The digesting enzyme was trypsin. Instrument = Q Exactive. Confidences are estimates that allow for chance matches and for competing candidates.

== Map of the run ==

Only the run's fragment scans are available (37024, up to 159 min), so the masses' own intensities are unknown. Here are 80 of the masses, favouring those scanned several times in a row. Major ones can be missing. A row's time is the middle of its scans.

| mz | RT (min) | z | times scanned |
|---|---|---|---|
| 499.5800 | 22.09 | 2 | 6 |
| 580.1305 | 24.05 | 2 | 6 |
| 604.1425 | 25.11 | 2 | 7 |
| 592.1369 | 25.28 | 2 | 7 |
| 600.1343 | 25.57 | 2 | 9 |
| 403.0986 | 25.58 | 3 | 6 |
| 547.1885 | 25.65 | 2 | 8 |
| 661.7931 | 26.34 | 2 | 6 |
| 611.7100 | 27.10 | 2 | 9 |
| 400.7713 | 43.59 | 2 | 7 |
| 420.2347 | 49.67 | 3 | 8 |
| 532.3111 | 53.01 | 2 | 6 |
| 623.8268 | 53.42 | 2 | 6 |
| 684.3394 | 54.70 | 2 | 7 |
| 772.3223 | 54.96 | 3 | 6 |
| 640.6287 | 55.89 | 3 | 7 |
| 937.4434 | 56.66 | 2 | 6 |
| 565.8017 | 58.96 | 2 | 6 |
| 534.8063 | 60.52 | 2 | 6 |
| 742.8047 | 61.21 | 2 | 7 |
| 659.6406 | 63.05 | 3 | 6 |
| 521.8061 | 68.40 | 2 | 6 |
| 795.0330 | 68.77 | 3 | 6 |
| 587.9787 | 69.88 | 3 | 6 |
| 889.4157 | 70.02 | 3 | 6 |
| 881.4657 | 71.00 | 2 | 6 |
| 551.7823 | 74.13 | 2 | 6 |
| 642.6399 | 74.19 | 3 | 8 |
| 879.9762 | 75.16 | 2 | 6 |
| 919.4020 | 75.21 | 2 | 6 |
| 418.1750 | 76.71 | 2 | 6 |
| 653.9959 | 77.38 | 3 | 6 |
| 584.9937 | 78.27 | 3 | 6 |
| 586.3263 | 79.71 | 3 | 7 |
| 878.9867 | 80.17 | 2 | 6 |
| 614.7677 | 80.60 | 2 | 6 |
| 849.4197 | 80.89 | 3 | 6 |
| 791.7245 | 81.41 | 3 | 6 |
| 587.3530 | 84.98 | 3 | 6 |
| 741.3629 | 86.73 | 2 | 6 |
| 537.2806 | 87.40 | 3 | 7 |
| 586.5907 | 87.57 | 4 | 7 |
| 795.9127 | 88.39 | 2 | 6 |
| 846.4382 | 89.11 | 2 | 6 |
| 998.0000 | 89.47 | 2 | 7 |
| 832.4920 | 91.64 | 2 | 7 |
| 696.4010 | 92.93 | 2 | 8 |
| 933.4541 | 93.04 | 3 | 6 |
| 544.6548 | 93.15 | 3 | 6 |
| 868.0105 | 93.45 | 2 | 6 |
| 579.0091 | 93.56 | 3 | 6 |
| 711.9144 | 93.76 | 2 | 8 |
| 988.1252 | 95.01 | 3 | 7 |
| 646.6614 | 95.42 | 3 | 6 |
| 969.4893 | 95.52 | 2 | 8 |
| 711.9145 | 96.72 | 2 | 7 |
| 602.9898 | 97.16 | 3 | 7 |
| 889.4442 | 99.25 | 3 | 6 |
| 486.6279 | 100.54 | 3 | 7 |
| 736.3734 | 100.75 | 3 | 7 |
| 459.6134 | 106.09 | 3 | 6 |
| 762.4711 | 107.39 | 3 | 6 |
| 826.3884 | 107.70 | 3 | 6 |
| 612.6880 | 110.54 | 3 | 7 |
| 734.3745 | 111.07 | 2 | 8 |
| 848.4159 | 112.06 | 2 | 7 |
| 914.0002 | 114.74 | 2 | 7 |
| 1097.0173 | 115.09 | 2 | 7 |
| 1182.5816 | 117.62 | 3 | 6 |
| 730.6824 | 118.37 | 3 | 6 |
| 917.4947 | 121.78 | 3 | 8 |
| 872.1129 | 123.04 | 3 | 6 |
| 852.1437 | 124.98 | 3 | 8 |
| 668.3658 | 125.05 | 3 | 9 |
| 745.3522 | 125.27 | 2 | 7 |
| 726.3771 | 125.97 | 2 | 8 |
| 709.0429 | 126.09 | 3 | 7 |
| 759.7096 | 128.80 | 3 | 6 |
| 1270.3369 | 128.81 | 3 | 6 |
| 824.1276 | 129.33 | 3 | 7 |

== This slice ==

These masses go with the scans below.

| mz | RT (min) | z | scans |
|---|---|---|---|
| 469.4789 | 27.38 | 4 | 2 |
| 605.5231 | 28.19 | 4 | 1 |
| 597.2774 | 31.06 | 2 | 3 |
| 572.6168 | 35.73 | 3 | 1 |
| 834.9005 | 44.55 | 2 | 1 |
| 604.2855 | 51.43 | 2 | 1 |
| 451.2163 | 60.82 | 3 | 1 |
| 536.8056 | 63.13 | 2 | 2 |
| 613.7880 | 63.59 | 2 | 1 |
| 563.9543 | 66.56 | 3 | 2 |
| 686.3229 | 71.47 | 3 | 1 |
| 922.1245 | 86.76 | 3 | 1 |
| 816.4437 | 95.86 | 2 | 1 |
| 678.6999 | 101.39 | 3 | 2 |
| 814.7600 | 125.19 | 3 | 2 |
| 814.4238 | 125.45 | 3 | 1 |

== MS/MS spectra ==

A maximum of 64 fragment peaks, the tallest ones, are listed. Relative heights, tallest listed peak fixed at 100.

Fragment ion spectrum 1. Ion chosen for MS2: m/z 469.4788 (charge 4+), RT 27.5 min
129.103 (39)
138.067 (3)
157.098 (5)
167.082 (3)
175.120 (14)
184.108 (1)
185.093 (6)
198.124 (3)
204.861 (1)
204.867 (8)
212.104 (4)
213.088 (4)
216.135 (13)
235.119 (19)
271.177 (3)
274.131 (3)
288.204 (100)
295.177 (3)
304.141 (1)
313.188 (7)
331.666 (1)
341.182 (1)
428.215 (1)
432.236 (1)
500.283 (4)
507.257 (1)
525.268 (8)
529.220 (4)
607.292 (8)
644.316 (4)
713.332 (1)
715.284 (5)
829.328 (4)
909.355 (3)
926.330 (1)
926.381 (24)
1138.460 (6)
Possible identities:
#1 HPSKPDPNGEC(cam)RPDIR (90%)
Fragment ions:
* 288.204 = y2
* 235.119 = b2
* 175.120 = y1
* 216.135 = internal SK
* 607.292 = y10++
* 525.268 = internal PSKPD
* 313.188 = internal PSK
* 185.093 = internal PS
* 157.098 = internal PS-CO
* 212.104 = internal PN
* 213.088 = internal PD
* 529.220 = internal C(cam)RPD
* 644.316 = b6-H2O
* 500.283 = y4
* 198.124 = internal SK-H2O
* 271.177 = y2-NH3
* 167.082 = internal PS-H2O
* 295.177 = internal PSK-H2O
* 304.141 = b3-H2O
* 432.236 = b4-H2O
* 184.108 = internal PN-CO
* 331.666 = b6++
* 341.182 = internal KPD
* 428.215 = internal SKPD
* 713.332 = y12++

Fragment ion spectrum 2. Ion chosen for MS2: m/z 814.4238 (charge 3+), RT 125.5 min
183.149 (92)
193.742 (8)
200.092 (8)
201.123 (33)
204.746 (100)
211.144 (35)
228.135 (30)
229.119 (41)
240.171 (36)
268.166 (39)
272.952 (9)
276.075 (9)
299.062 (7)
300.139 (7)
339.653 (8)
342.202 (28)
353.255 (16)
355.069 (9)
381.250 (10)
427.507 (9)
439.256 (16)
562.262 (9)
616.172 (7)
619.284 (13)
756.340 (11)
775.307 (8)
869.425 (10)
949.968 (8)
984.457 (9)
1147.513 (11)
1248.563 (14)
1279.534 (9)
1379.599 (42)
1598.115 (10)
Possible identities:
#1 IGPILDILNLMTYDLHGNWDK (98%)
Fragment ions:
* 1379.599 = y11
* 268.166 = b3
* 240.171 = a3
* 342.202 = internal ILD
* 439.256 = internal PILD
* 353.255 = a4
* 1248.563 = y10
* 619.284 = y5
* 756.340 = y6
* 1147.513 = y9
* 381.250 = b4
* 869.425 = y7
* 984.457 = y8
* 562.262 = y4

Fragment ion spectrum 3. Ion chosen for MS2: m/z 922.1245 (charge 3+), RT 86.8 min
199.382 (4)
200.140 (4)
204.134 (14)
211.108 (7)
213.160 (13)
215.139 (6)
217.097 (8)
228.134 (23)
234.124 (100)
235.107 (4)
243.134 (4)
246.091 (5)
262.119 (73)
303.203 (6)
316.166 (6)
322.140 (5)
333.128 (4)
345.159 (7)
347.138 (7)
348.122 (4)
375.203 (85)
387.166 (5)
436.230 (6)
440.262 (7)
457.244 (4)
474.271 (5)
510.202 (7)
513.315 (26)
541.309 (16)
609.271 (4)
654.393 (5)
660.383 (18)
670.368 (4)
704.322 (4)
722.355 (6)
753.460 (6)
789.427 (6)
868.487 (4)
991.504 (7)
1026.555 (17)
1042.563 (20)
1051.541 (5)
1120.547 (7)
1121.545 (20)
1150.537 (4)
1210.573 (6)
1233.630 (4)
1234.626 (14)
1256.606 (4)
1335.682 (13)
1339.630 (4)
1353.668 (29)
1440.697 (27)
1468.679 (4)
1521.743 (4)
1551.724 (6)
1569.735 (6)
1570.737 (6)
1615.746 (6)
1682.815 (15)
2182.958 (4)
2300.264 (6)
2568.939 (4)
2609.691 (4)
Possible identities:
#1 NFIVYTNMVIESPDDGTDVITHVGK (99%)
Fragment ions:
* 234.124 = a2
* 375.203 = b3
* 262.119 = b2
* 1353.668 = y13
* 1440.697 = y14
* 1026.555 = y10
* 541.309 = y5
* 1682.815 = y16
* 204.134 = y2
* 213.160 = internal IV
* 347.138 = internal TNM
* 510.202 = internal YTNM
* 345.159 = internal NMV
* 440.262 = y4
* 1570.737 = y15 isotope
* 1551.724 = y15-H2O
* 753.460 = y7
* 1569.735 = y15
* 303.203 = y3
* 215.139 = internal IT
* 474.271 = b4
* 246.091 = internal NM
* 654.393 = y6
* 1256.606 = y12
* 243.134 = internal IE
* 457.244 = b4-NH3
* 868.487 = y8

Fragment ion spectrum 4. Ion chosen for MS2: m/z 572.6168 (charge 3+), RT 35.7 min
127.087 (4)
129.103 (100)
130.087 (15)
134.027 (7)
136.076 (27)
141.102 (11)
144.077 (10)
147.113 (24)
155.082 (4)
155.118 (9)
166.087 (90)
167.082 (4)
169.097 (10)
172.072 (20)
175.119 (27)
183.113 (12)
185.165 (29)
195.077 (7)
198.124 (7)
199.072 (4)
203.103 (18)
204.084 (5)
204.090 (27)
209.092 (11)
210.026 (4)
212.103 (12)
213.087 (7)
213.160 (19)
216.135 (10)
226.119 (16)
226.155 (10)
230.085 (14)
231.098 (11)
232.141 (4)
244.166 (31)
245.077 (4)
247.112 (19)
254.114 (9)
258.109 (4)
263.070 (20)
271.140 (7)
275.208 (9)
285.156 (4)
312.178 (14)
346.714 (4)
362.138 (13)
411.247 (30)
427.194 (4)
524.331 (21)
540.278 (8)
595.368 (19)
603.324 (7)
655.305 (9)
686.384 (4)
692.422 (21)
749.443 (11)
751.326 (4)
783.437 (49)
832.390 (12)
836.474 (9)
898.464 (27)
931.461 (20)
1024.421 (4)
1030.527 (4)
Possible identities:
#1 SKQEYDESGPAIVHR (98%)
Fragment ions:
* 411.247 = y3
* 175.119 = y1
* 136.076 = imm(Y)
* 524.331 = y4
* 692.422 = y6
* 595.368 = y5
* 226.119 = internal GPA
* 312.178 = y2
* 749.443 = y7
* 216.135 = b2
* 836.474 = y8
* 198.124 = b2-H2O
* 346.714 = y6++
* 1024.421 = b9
* 751.326 = b6

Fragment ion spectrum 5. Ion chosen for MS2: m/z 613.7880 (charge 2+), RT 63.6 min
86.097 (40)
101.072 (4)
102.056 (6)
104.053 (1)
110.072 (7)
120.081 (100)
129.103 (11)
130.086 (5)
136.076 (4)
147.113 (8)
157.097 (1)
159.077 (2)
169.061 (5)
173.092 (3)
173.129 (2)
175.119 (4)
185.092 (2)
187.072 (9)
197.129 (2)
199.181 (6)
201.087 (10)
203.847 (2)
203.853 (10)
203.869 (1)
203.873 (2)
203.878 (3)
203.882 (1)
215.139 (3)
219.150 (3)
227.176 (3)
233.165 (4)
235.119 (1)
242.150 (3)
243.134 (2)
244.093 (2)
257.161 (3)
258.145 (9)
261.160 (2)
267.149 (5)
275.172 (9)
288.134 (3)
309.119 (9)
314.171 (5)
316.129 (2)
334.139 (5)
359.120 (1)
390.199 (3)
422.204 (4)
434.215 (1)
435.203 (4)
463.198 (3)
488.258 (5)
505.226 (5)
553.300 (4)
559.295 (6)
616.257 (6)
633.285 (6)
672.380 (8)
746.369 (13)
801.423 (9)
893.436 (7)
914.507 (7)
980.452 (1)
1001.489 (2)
Possible identities:
#1 EGFFLQDDQK (99%)
Fragment ions:
* 120.081 = imm(F)
* 86.097 = imm(L/I)
* 746.369 = y6
* 129.103 = y1-H2O
* 275.172 = y2
* 187.072 = b2
* 258.145 = y2-NH3
* 147.113 = y1
* 893.436 = y7
* 633.285 = y5
* 616.257 = y5-NH3
* 102.056 = a1
* 505.226 = y4
* 169.061 = b2-H2O
* 334.139 = b3
* 130.086 = y1-NH3
* 233.165 = internal FL-CO
* 101.072 = imm(Q)
* 257.161 = y2-H2O
* 390.199 = y3
* 242.150 = internal LQ
* 463.198 = b4-H2O
* 244.093 = internal QD
* 261.160 = internal FL
* 316.129 = b3-H2O
* 159.077 = a2
* 359.120 = internal QDD

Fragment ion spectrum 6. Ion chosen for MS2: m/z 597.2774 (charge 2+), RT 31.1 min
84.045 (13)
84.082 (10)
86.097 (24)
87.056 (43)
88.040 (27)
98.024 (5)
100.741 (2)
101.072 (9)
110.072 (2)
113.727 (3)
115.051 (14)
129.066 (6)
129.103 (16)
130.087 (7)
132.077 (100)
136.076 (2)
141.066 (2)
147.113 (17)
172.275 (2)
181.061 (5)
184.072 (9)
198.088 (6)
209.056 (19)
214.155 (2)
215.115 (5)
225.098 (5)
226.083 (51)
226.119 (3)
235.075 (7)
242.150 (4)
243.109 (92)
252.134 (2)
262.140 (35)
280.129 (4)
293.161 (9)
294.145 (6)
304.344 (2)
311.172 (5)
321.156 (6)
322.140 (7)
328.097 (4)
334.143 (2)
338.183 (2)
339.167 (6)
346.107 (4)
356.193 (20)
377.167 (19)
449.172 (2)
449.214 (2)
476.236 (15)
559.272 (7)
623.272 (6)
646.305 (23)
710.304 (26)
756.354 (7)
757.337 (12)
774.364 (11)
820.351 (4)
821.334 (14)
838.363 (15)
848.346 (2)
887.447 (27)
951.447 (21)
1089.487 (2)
Possible identities:
#1 NQLQSM(ox)VDDK (99%)
Fragment ions:
* 243.109 = b2
* 226.083 = b2-NH3
* 87.056 = a1
* 262.140 = y2
* 88.040 = imm(D)
* 887.447 = y8-CH4SO
* 710.304 = y6
* 86.097 = imm(L/I)
* 646.305 = y6-CH4SO
* 951.447 = y8
* 356.193 = b3
* 377.167 = y3
* 147.113 = y1
* 129.103 = y1-H2O
* 838.363 = y7
* 476.236 = y4
* 821.334 = y7-NH3
* 84.045 = imm(Q-NH3)
* 774.364 = y7-CH4SO
* 84.082 = imm(K-NH3)
* 101.072 = imm(Q)
* 559.272 = y5-CH4SO
* 235.075 = internal SM(ox)
* 130.087 = y1-NH3
* 623.272 = y5
* 339.167 = b3-NH3
* 225.098 = b2-H2O
* 215.115 = a2
* 242.150 = internal QL
* 820.351 = y7-H2O
* 338.183 = b3-H2O
* 334.143 = internal SM(ox)V
* 449.172 = internal SM(ox)VD
* 214.155 = internal QL-CO

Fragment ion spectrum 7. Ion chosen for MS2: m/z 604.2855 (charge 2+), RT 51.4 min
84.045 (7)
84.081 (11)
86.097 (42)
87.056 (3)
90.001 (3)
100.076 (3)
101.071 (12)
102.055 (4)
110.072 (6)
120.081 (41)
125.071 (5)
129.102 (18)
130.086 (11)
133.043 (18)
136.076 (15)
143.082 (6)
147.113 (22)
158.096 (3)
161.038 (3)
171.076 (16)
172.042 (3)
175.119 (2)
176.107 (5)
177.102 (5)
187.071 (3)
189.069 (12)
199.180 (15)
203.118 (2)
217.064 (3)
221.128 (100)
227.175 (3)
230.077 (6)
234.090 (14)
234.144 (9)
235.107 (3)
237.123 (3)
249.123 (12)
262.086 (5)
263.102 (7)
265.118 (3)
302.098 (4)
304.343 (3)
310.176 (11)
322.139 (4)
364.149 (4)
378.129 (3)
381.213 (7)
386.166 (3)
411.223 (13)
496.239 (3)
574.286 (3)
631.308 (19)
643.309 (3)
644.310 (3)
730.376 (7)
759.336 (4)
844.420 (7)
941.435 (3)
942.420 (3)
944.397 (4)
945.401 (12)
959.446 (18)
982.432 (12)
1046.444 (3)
Possible identities:
#1 TFDNVGYTYK (99%)
Fragment ions:
* 221.128 = a2
* 120.081 = imm(F)
* 147.113 = y1
* 631.308 = y5
* 959.446 = y8
* 129.102 = y1-H2O
* 136.076 = imm(Y)
* 411.223 = y3
* 249.123 = b2
* 310.176 = y2
* 130.086 = y1-NH3
* 84.081 = imm(K-NH3)
* 263.102 = internal FD
* 730.376 = y6
* 844.420 = y7
* 230.077 = internal DN
* 322.139 = internal GYT
* 364.149 = b3
* 574.286 = y4
* 237.123 = internal YT-CO
* 235.107 = internal FD-CO
* 941.435 = y8-H2O
* 265.118 = internal YT
* 942.420 = y8-NH3
* 87.056 = imm(N)
* 386.166 = internal DNVG
Further peaks fit a co-eluting peptide: C(cam)TGEDFDFSK (2+, m/z 603.24): y2 234.144, b2 262.086, y3 381.213, y4 496.239, y5 643.309, y8 944.397

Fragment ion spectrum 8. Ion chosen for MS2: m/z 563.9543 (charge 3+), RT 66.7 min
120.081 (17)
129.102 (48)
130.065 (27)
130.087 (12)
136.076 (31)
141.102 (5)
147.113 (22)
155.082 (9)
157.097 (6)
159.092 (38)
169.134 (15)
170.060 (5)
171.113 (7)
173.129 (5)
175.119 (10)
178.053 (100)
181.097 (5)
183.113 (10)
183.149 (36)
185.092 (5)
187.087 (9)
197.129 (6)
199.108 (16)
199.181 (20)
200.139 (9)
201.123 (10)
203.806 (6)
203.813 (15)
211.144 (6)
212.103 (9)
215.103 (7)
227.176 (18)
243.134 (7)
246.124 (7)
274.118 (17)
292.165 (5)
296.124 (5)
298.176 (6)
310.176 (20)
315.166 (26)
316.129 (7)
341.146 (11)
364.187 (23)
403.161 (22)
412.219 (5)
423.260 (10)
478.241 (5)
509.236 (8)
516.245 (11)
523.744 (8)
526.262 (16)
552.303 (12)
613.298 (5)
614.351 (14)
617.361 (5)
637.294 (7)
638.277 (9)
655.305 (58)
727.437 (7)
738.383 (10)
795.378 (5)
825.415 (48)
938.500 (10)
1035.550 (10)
Possible identities:
#1 KADPNEPISWELYK (99%)
Fragment ions:
* 655.305 = b6
* 129.102 = y1-H2O
* 825.415 = y6
* 159.092 = imm(W)
* 136.076 = imm(Y)
* 315.166 = b3
* 147.113 = y1
* 403.161 = internal SWE
* 310.176 = y2
* 526.262 = b5
* 552.303 = y4
* 130.087 = y1-NH3
* 341.146 = internal PNE
* 516.245 = internal ISWE
* 1035.550 = y8
* 423.260 = y3
* 183.113 = b2-NH3
* 738.383 = y5
* 938.500 = y7
* 200.139 = b2
* 638.277 = b6-NH3
* 509.236 = b5-NH3
* 637.294 = b6-H2O
* 298.176 = internal PIS
* 412.219 = b4
* 613.298 = internal PISWE
* 292.165 = y2-H2O

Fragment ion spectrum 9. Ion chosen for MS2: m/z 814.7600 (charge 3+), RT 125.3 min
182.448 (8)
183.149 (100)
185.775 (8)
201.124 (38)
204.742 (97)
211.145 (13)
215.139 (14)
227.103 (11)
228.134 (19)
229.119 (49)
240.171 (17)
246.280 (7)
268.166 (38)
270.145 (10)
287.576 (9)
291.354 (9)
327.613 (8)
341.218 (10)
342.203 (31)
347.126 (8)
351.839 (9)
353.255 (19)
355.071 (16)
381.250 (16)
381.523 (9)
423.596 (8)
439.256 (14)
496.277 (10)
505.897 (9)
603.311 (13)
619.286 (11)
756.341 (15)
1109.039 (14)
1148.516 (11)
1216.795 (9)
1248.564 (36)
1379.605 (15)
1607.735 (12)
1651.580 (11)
Possible identities:
#1 IGPILDILNLMTYDLHGNWDK at M+1 (90%)
Fragment ions:
* 268.166 = b3
* 1248.564 = y10
* 353.255 = a4
* 240.171 = a3
* 381.250 = b4
* 756.341 = y6
* 1379.605 = y11
* 619.286 = y5

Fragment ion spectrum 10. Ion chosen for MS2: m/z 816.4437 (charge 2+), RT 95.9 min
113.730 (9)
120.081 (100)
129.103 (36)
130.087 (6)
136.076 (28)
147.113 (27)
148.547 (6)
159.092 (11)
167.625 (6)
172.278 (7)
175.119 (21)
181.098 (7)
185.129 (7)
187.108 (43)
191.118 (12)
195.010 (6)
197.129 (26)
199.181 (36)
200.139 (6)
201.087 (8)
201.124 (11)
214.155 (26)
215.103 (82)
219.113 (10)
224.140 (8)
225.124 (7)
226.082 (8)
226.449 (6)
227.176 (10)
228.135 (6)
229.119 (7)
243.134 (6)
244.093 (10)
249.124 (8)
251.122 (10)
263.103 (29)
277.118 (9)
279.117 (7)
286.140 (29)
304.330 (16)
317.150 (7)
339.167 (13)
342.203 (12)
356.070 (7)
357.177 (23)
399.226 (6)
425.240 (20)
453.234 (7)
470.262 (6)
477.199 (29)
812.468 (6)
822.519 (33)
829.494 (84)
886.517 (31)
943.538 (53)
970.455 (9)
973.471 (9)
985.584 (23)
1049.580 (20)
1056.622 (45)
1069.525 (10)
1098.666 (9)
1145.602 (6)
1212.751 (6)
Possible identities:
#1 FDVDVINPPLAYLR (90%)
Fragment ions:
* 120.081 = imm(F)
* 829.494 = y7
* 943.538 = y8
* 1056.622 = y9
* 263.103 = b2
* 477.199 = b4
* 136.076 = imm(Y)
* 175.119 = y1
* 812.468 = y7-NH3

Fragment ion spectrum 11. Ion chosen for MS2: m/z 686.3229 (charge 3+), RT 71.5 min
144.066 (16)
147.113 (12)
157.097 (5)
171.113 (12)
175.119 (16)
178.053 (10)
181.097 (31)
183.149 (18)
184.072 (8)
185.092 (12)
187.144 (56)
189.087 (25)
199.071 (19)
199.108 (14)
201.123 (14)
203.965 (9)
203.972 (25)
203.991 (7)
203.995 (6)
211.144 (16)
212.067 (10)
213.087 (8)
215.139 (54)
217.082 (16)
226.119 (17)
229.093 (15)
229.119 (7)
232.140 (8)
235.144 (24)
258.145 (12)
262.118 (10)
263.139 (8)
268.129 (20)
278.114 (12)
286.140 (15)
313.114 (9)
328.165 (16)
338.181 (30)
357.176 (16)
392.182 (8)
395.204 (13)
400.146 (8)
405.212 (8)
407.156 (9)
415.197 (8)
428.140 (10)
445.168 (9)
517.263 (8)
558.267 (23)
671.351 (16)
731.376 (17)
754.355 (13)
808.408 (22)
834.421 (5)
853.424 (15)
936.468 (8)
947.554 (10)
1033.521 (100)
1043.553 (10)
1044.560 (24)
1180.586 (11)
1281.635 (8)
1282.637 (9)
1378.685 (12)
Possible identities:
#1 DTNNFSPTFPQHLYYGR (99%)
Fragment ions:
* 1033.521 = y8
* 189.087 = a2
* 558.267 = y4
* 808.408 = y6
* 268.129 = internal SPT-H2O
* 199.071 = b2-H2O
* 671.351 = y5
* 217.082 = b2
* 175.119 = y1
* 286.140 = internal SPT
* 395.204 = y3
* 1378.685 = y11
* 1180.586 = y9
* 428.140 = b4-NH3
* 445.168 = b4
* 313.114 = b3-H2O
* 1282.637 = y10 isotope
* 936.468 = y7
* 517.263 = y8++
* 1281.635 = y10
* 232.140 = y2

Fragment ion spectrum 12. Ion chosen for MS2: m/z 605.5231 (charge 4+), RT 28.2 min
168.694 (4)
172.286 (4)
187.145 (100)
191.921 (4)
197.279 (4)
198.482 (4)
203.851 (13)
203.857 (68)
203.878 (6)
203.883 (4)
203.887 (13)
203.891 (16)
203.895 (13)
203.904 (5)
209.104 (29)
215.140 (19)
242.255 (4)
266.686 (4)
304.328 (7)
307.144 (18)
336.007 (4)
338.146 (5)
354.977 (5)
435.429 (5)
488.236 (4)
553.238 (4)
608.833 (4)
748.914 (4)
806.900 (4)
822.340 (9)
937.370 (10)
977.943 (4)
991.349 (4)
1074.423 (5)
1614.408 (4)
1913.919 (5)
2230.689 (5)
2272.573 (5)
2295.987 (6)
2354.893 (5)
Possible identities:
#1 TLAHETAHNLGAEHDSEGNQC(cam)K (90%)
Fragment ions:
* 187.145 = a2
* 215.140 = b2
* 307.144 = y2
* 937.370 = y8
* 822.340 = y7
* 1074.423 = y9
* 338.146 = internal AHE
* 488.236 = b9++

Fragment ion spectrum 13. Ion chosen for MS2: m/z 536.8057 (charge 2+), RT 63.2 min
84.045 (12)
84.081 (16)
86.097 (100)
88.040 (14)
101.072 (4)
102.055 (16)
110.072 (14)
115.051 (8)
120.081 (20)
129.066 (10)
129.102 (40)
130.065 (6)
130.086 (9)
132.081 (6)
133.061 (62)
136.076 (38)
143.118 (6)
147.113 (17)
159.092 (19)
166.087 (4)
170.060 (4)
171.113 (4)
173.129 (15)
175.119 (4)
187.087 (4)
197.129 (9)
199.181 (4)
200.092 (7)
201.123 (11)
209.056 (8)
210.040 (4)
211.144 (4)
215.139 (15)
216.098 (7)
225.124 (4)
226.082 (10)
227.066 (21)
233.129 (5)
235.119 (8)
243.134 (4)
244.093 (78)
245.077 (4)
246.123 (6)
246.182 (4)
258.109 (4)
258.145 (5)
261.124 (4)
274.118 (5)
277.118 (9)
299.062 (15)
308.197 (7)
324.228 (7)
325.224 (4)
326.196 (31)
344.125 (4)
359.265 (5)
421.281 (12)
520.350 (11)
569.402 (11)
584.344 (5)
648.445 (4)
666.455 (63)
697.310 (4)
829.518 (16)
Possible identities:
#1 DQYPPLLVK (99%)
Fragment ions:
* 86.097 = imm(L/I)
* 244.093 = b2
* 666.455 = y6
* 129.102 = y1-H2O
* 136.076 = imm(Y)
* 227.066 = b2-NH3
* 147.113 = y1
* 84.081 = imm(K-NH3)
* 829.518 = y7
* 88.040 = a1
* 84.045 = imm(Q-NH3)
* 421.281 = internal PPLL
* 520.350 = internal PPLLV
* 569.402 = y5
* 226.082 = b2-H2O
* 130.086 = y1-NH3
* 308.197 = internal PPL
* 216.098 = a2
* 324.228 = internal PLL
* 359.265 = y3
* 233.129 = internal YP-CO
* 261.124 = internal YP
* 211.144 = internal PL
* 101.072 = imm(Q)
* 246.182 = y2

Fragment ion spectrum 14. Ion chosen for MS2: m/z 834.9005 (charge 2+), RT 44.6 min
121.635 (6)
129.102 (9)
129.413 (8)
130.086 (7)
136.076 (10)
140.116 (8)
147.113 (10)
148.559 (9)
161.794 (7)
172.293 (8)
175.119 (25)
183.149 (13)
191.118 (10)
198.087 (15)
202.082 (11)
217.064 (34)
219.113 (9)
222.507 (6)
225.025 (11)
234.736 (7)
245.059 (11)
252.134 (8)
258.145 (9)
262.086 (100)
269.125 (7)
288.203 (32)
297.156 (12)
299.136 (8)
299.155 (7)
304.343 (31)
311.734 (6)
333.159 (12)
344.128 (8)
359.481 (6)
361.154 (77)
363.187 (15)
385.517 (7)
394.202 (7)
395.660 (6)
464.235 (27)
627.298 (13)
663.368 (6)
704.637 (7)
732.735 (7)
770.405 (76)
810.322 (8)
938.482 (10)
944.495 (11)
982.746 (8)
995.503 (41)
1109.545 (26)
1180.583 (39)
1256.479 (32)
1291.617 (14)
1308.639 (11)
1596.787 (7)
Possible identities:
#1 M(ox)NVQANGPTLYTSEK (99%)
Fragment ions:
* 262.086 = b2
* 361.154 = b3
* 995.503 = y9
* 1180.583 = y11
* 464.235 = y4
* 1109.545 = y10
* 198.087 = b2-CH4SO
* 363.187 = y3
* 1291.617 = y12-NH3
* 627.298 = y5
* 297.156 = b3-CH4SO
* 333.159 = a3
* 245.059 = b2-NH3
* 1308.639 = y12
* 147.113 = y1
* 136.076 = imm(Y)
* 938.482 = y8
* 258.145 = y2-H2O
* 129.102 = y1-H2O
* 344.128 = b3-NH3
* 269.125 = internal NGP
* 130.086 = y1-NH3

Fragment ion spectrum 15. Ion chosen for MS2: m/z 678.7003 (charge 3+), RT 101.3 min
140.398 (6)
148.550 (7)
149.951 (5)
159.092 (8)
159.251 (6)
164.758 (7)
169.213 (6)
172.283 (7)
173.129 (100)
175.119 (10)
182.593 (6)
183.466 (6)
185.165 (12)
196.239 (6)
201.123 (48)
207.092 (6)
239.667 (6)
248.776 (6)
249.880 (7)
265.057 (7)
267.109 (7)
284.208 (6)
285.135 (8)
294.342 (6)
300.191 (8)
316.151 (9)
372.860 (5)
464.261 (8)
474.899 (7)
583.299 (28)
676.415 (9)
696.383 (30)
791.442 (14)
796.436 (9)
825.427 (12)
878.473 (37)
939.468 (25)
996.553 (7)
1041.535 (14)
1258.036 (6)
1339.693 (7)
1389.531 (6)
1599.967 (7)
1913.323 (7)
Possible identities:
#1 SLVIFHEGLVNELNFFR (99%)
Fragment ions:
* 173.129 = a2
* 201.123 = b2
* 696.383 = y5
* 583.299 = y4
* 939.468 = y7
* 825.427 = y6
* 175.119 = y1
* 300.191 = b3
* 285.135 = internal FH
* 267.109 = internal HE
* 996.553 = b9

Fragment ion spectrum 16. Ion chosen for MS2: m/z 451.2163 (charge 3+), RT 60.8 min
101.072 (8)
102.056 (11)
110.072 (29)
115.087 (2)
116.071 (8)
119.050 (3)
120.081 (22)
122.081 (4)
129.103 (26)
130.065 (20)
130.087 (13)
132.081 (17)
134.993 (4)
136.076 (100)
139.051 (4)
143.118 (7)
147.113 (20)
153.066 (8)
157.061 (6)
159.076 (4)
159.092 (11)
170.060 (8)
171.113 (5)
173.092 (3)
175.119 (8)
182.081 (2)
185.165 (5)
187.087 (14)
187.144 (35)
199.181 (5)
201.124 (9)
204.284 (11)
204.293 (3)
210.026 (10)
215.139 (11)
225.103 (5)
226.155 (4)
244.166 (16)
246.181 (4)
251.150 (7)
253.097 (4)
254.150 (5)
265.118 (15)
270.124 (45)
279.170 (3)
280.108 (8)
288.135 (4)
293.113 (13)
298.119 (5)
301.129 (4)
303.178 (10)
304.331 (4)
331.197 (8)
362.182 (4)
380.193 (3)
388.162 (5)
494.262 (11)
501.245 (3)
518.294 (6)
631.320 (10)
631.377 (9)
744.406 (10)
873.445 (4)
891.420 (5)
Possible identities:
#1 EWYELHYSPK (99%)
Fragment ions:
* 136.076 = imm(Y)
* 110.072 = imm(H)
* 129.103 = y1-H2O
* 147.113 = y1
* 244.166 = y2
* 130.087 = y1-NH3
* 159.092 = imm(W)
* 102.056 = a1
* 494.262 = y4
* 744.406 = y6
* 631.320 = y5
* 331.197 = y3
* 298.119 = b2-H2O
* 388.162 = internal HYS
* 226.155 = y2-H2O
* 362.182 = internal ELH-H2O
* 873.445 = y7
* 288.135 = a2
* 380.193 = internal ELH
* 501.245 = internal LHYS

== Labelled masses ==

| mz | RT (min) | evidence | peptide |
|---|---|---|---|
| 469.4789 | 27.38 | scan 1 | HPSKPDPNGEC(cam)RPDIR |
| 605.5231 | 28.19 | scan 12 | TLAHETAHNLGAEHDSEGNQC(cam)K |
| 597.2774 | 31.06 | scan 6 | NQLQSM(ox)VDDK |
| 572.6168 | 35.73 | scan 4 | SKQEYDESGPAIVHR |
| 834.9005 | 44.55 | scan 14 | M(ox)NVQANGPTLYTSEK |
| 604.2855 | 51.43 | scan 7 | TFDNVGYTYK |
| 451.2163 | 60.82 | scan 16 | EWYELHYSPK |
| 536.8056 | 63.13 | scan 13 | DQYPPLLVK |
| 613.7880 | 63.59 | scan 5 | EGFFLQDDQK |
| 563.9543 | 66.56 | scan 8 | KADPNEPISWELYK |
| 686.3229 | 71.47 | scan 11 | DTNNFSPTFPQHLYYGR |
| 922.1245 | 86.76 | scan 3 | NFIVYTNMVIESPDDGTDVITHVGK |
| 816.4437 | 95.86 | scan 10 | FDVDVINPPLAYLR |
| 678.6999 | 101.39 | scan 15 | SLVIFHEGLVNELNFFR |
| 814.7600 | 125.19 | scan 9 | IGPILDILNLMTYDLHGNWDK at M+1 |
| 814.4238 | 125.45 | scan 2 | IGPILDILNLMTYDLHGNWDK |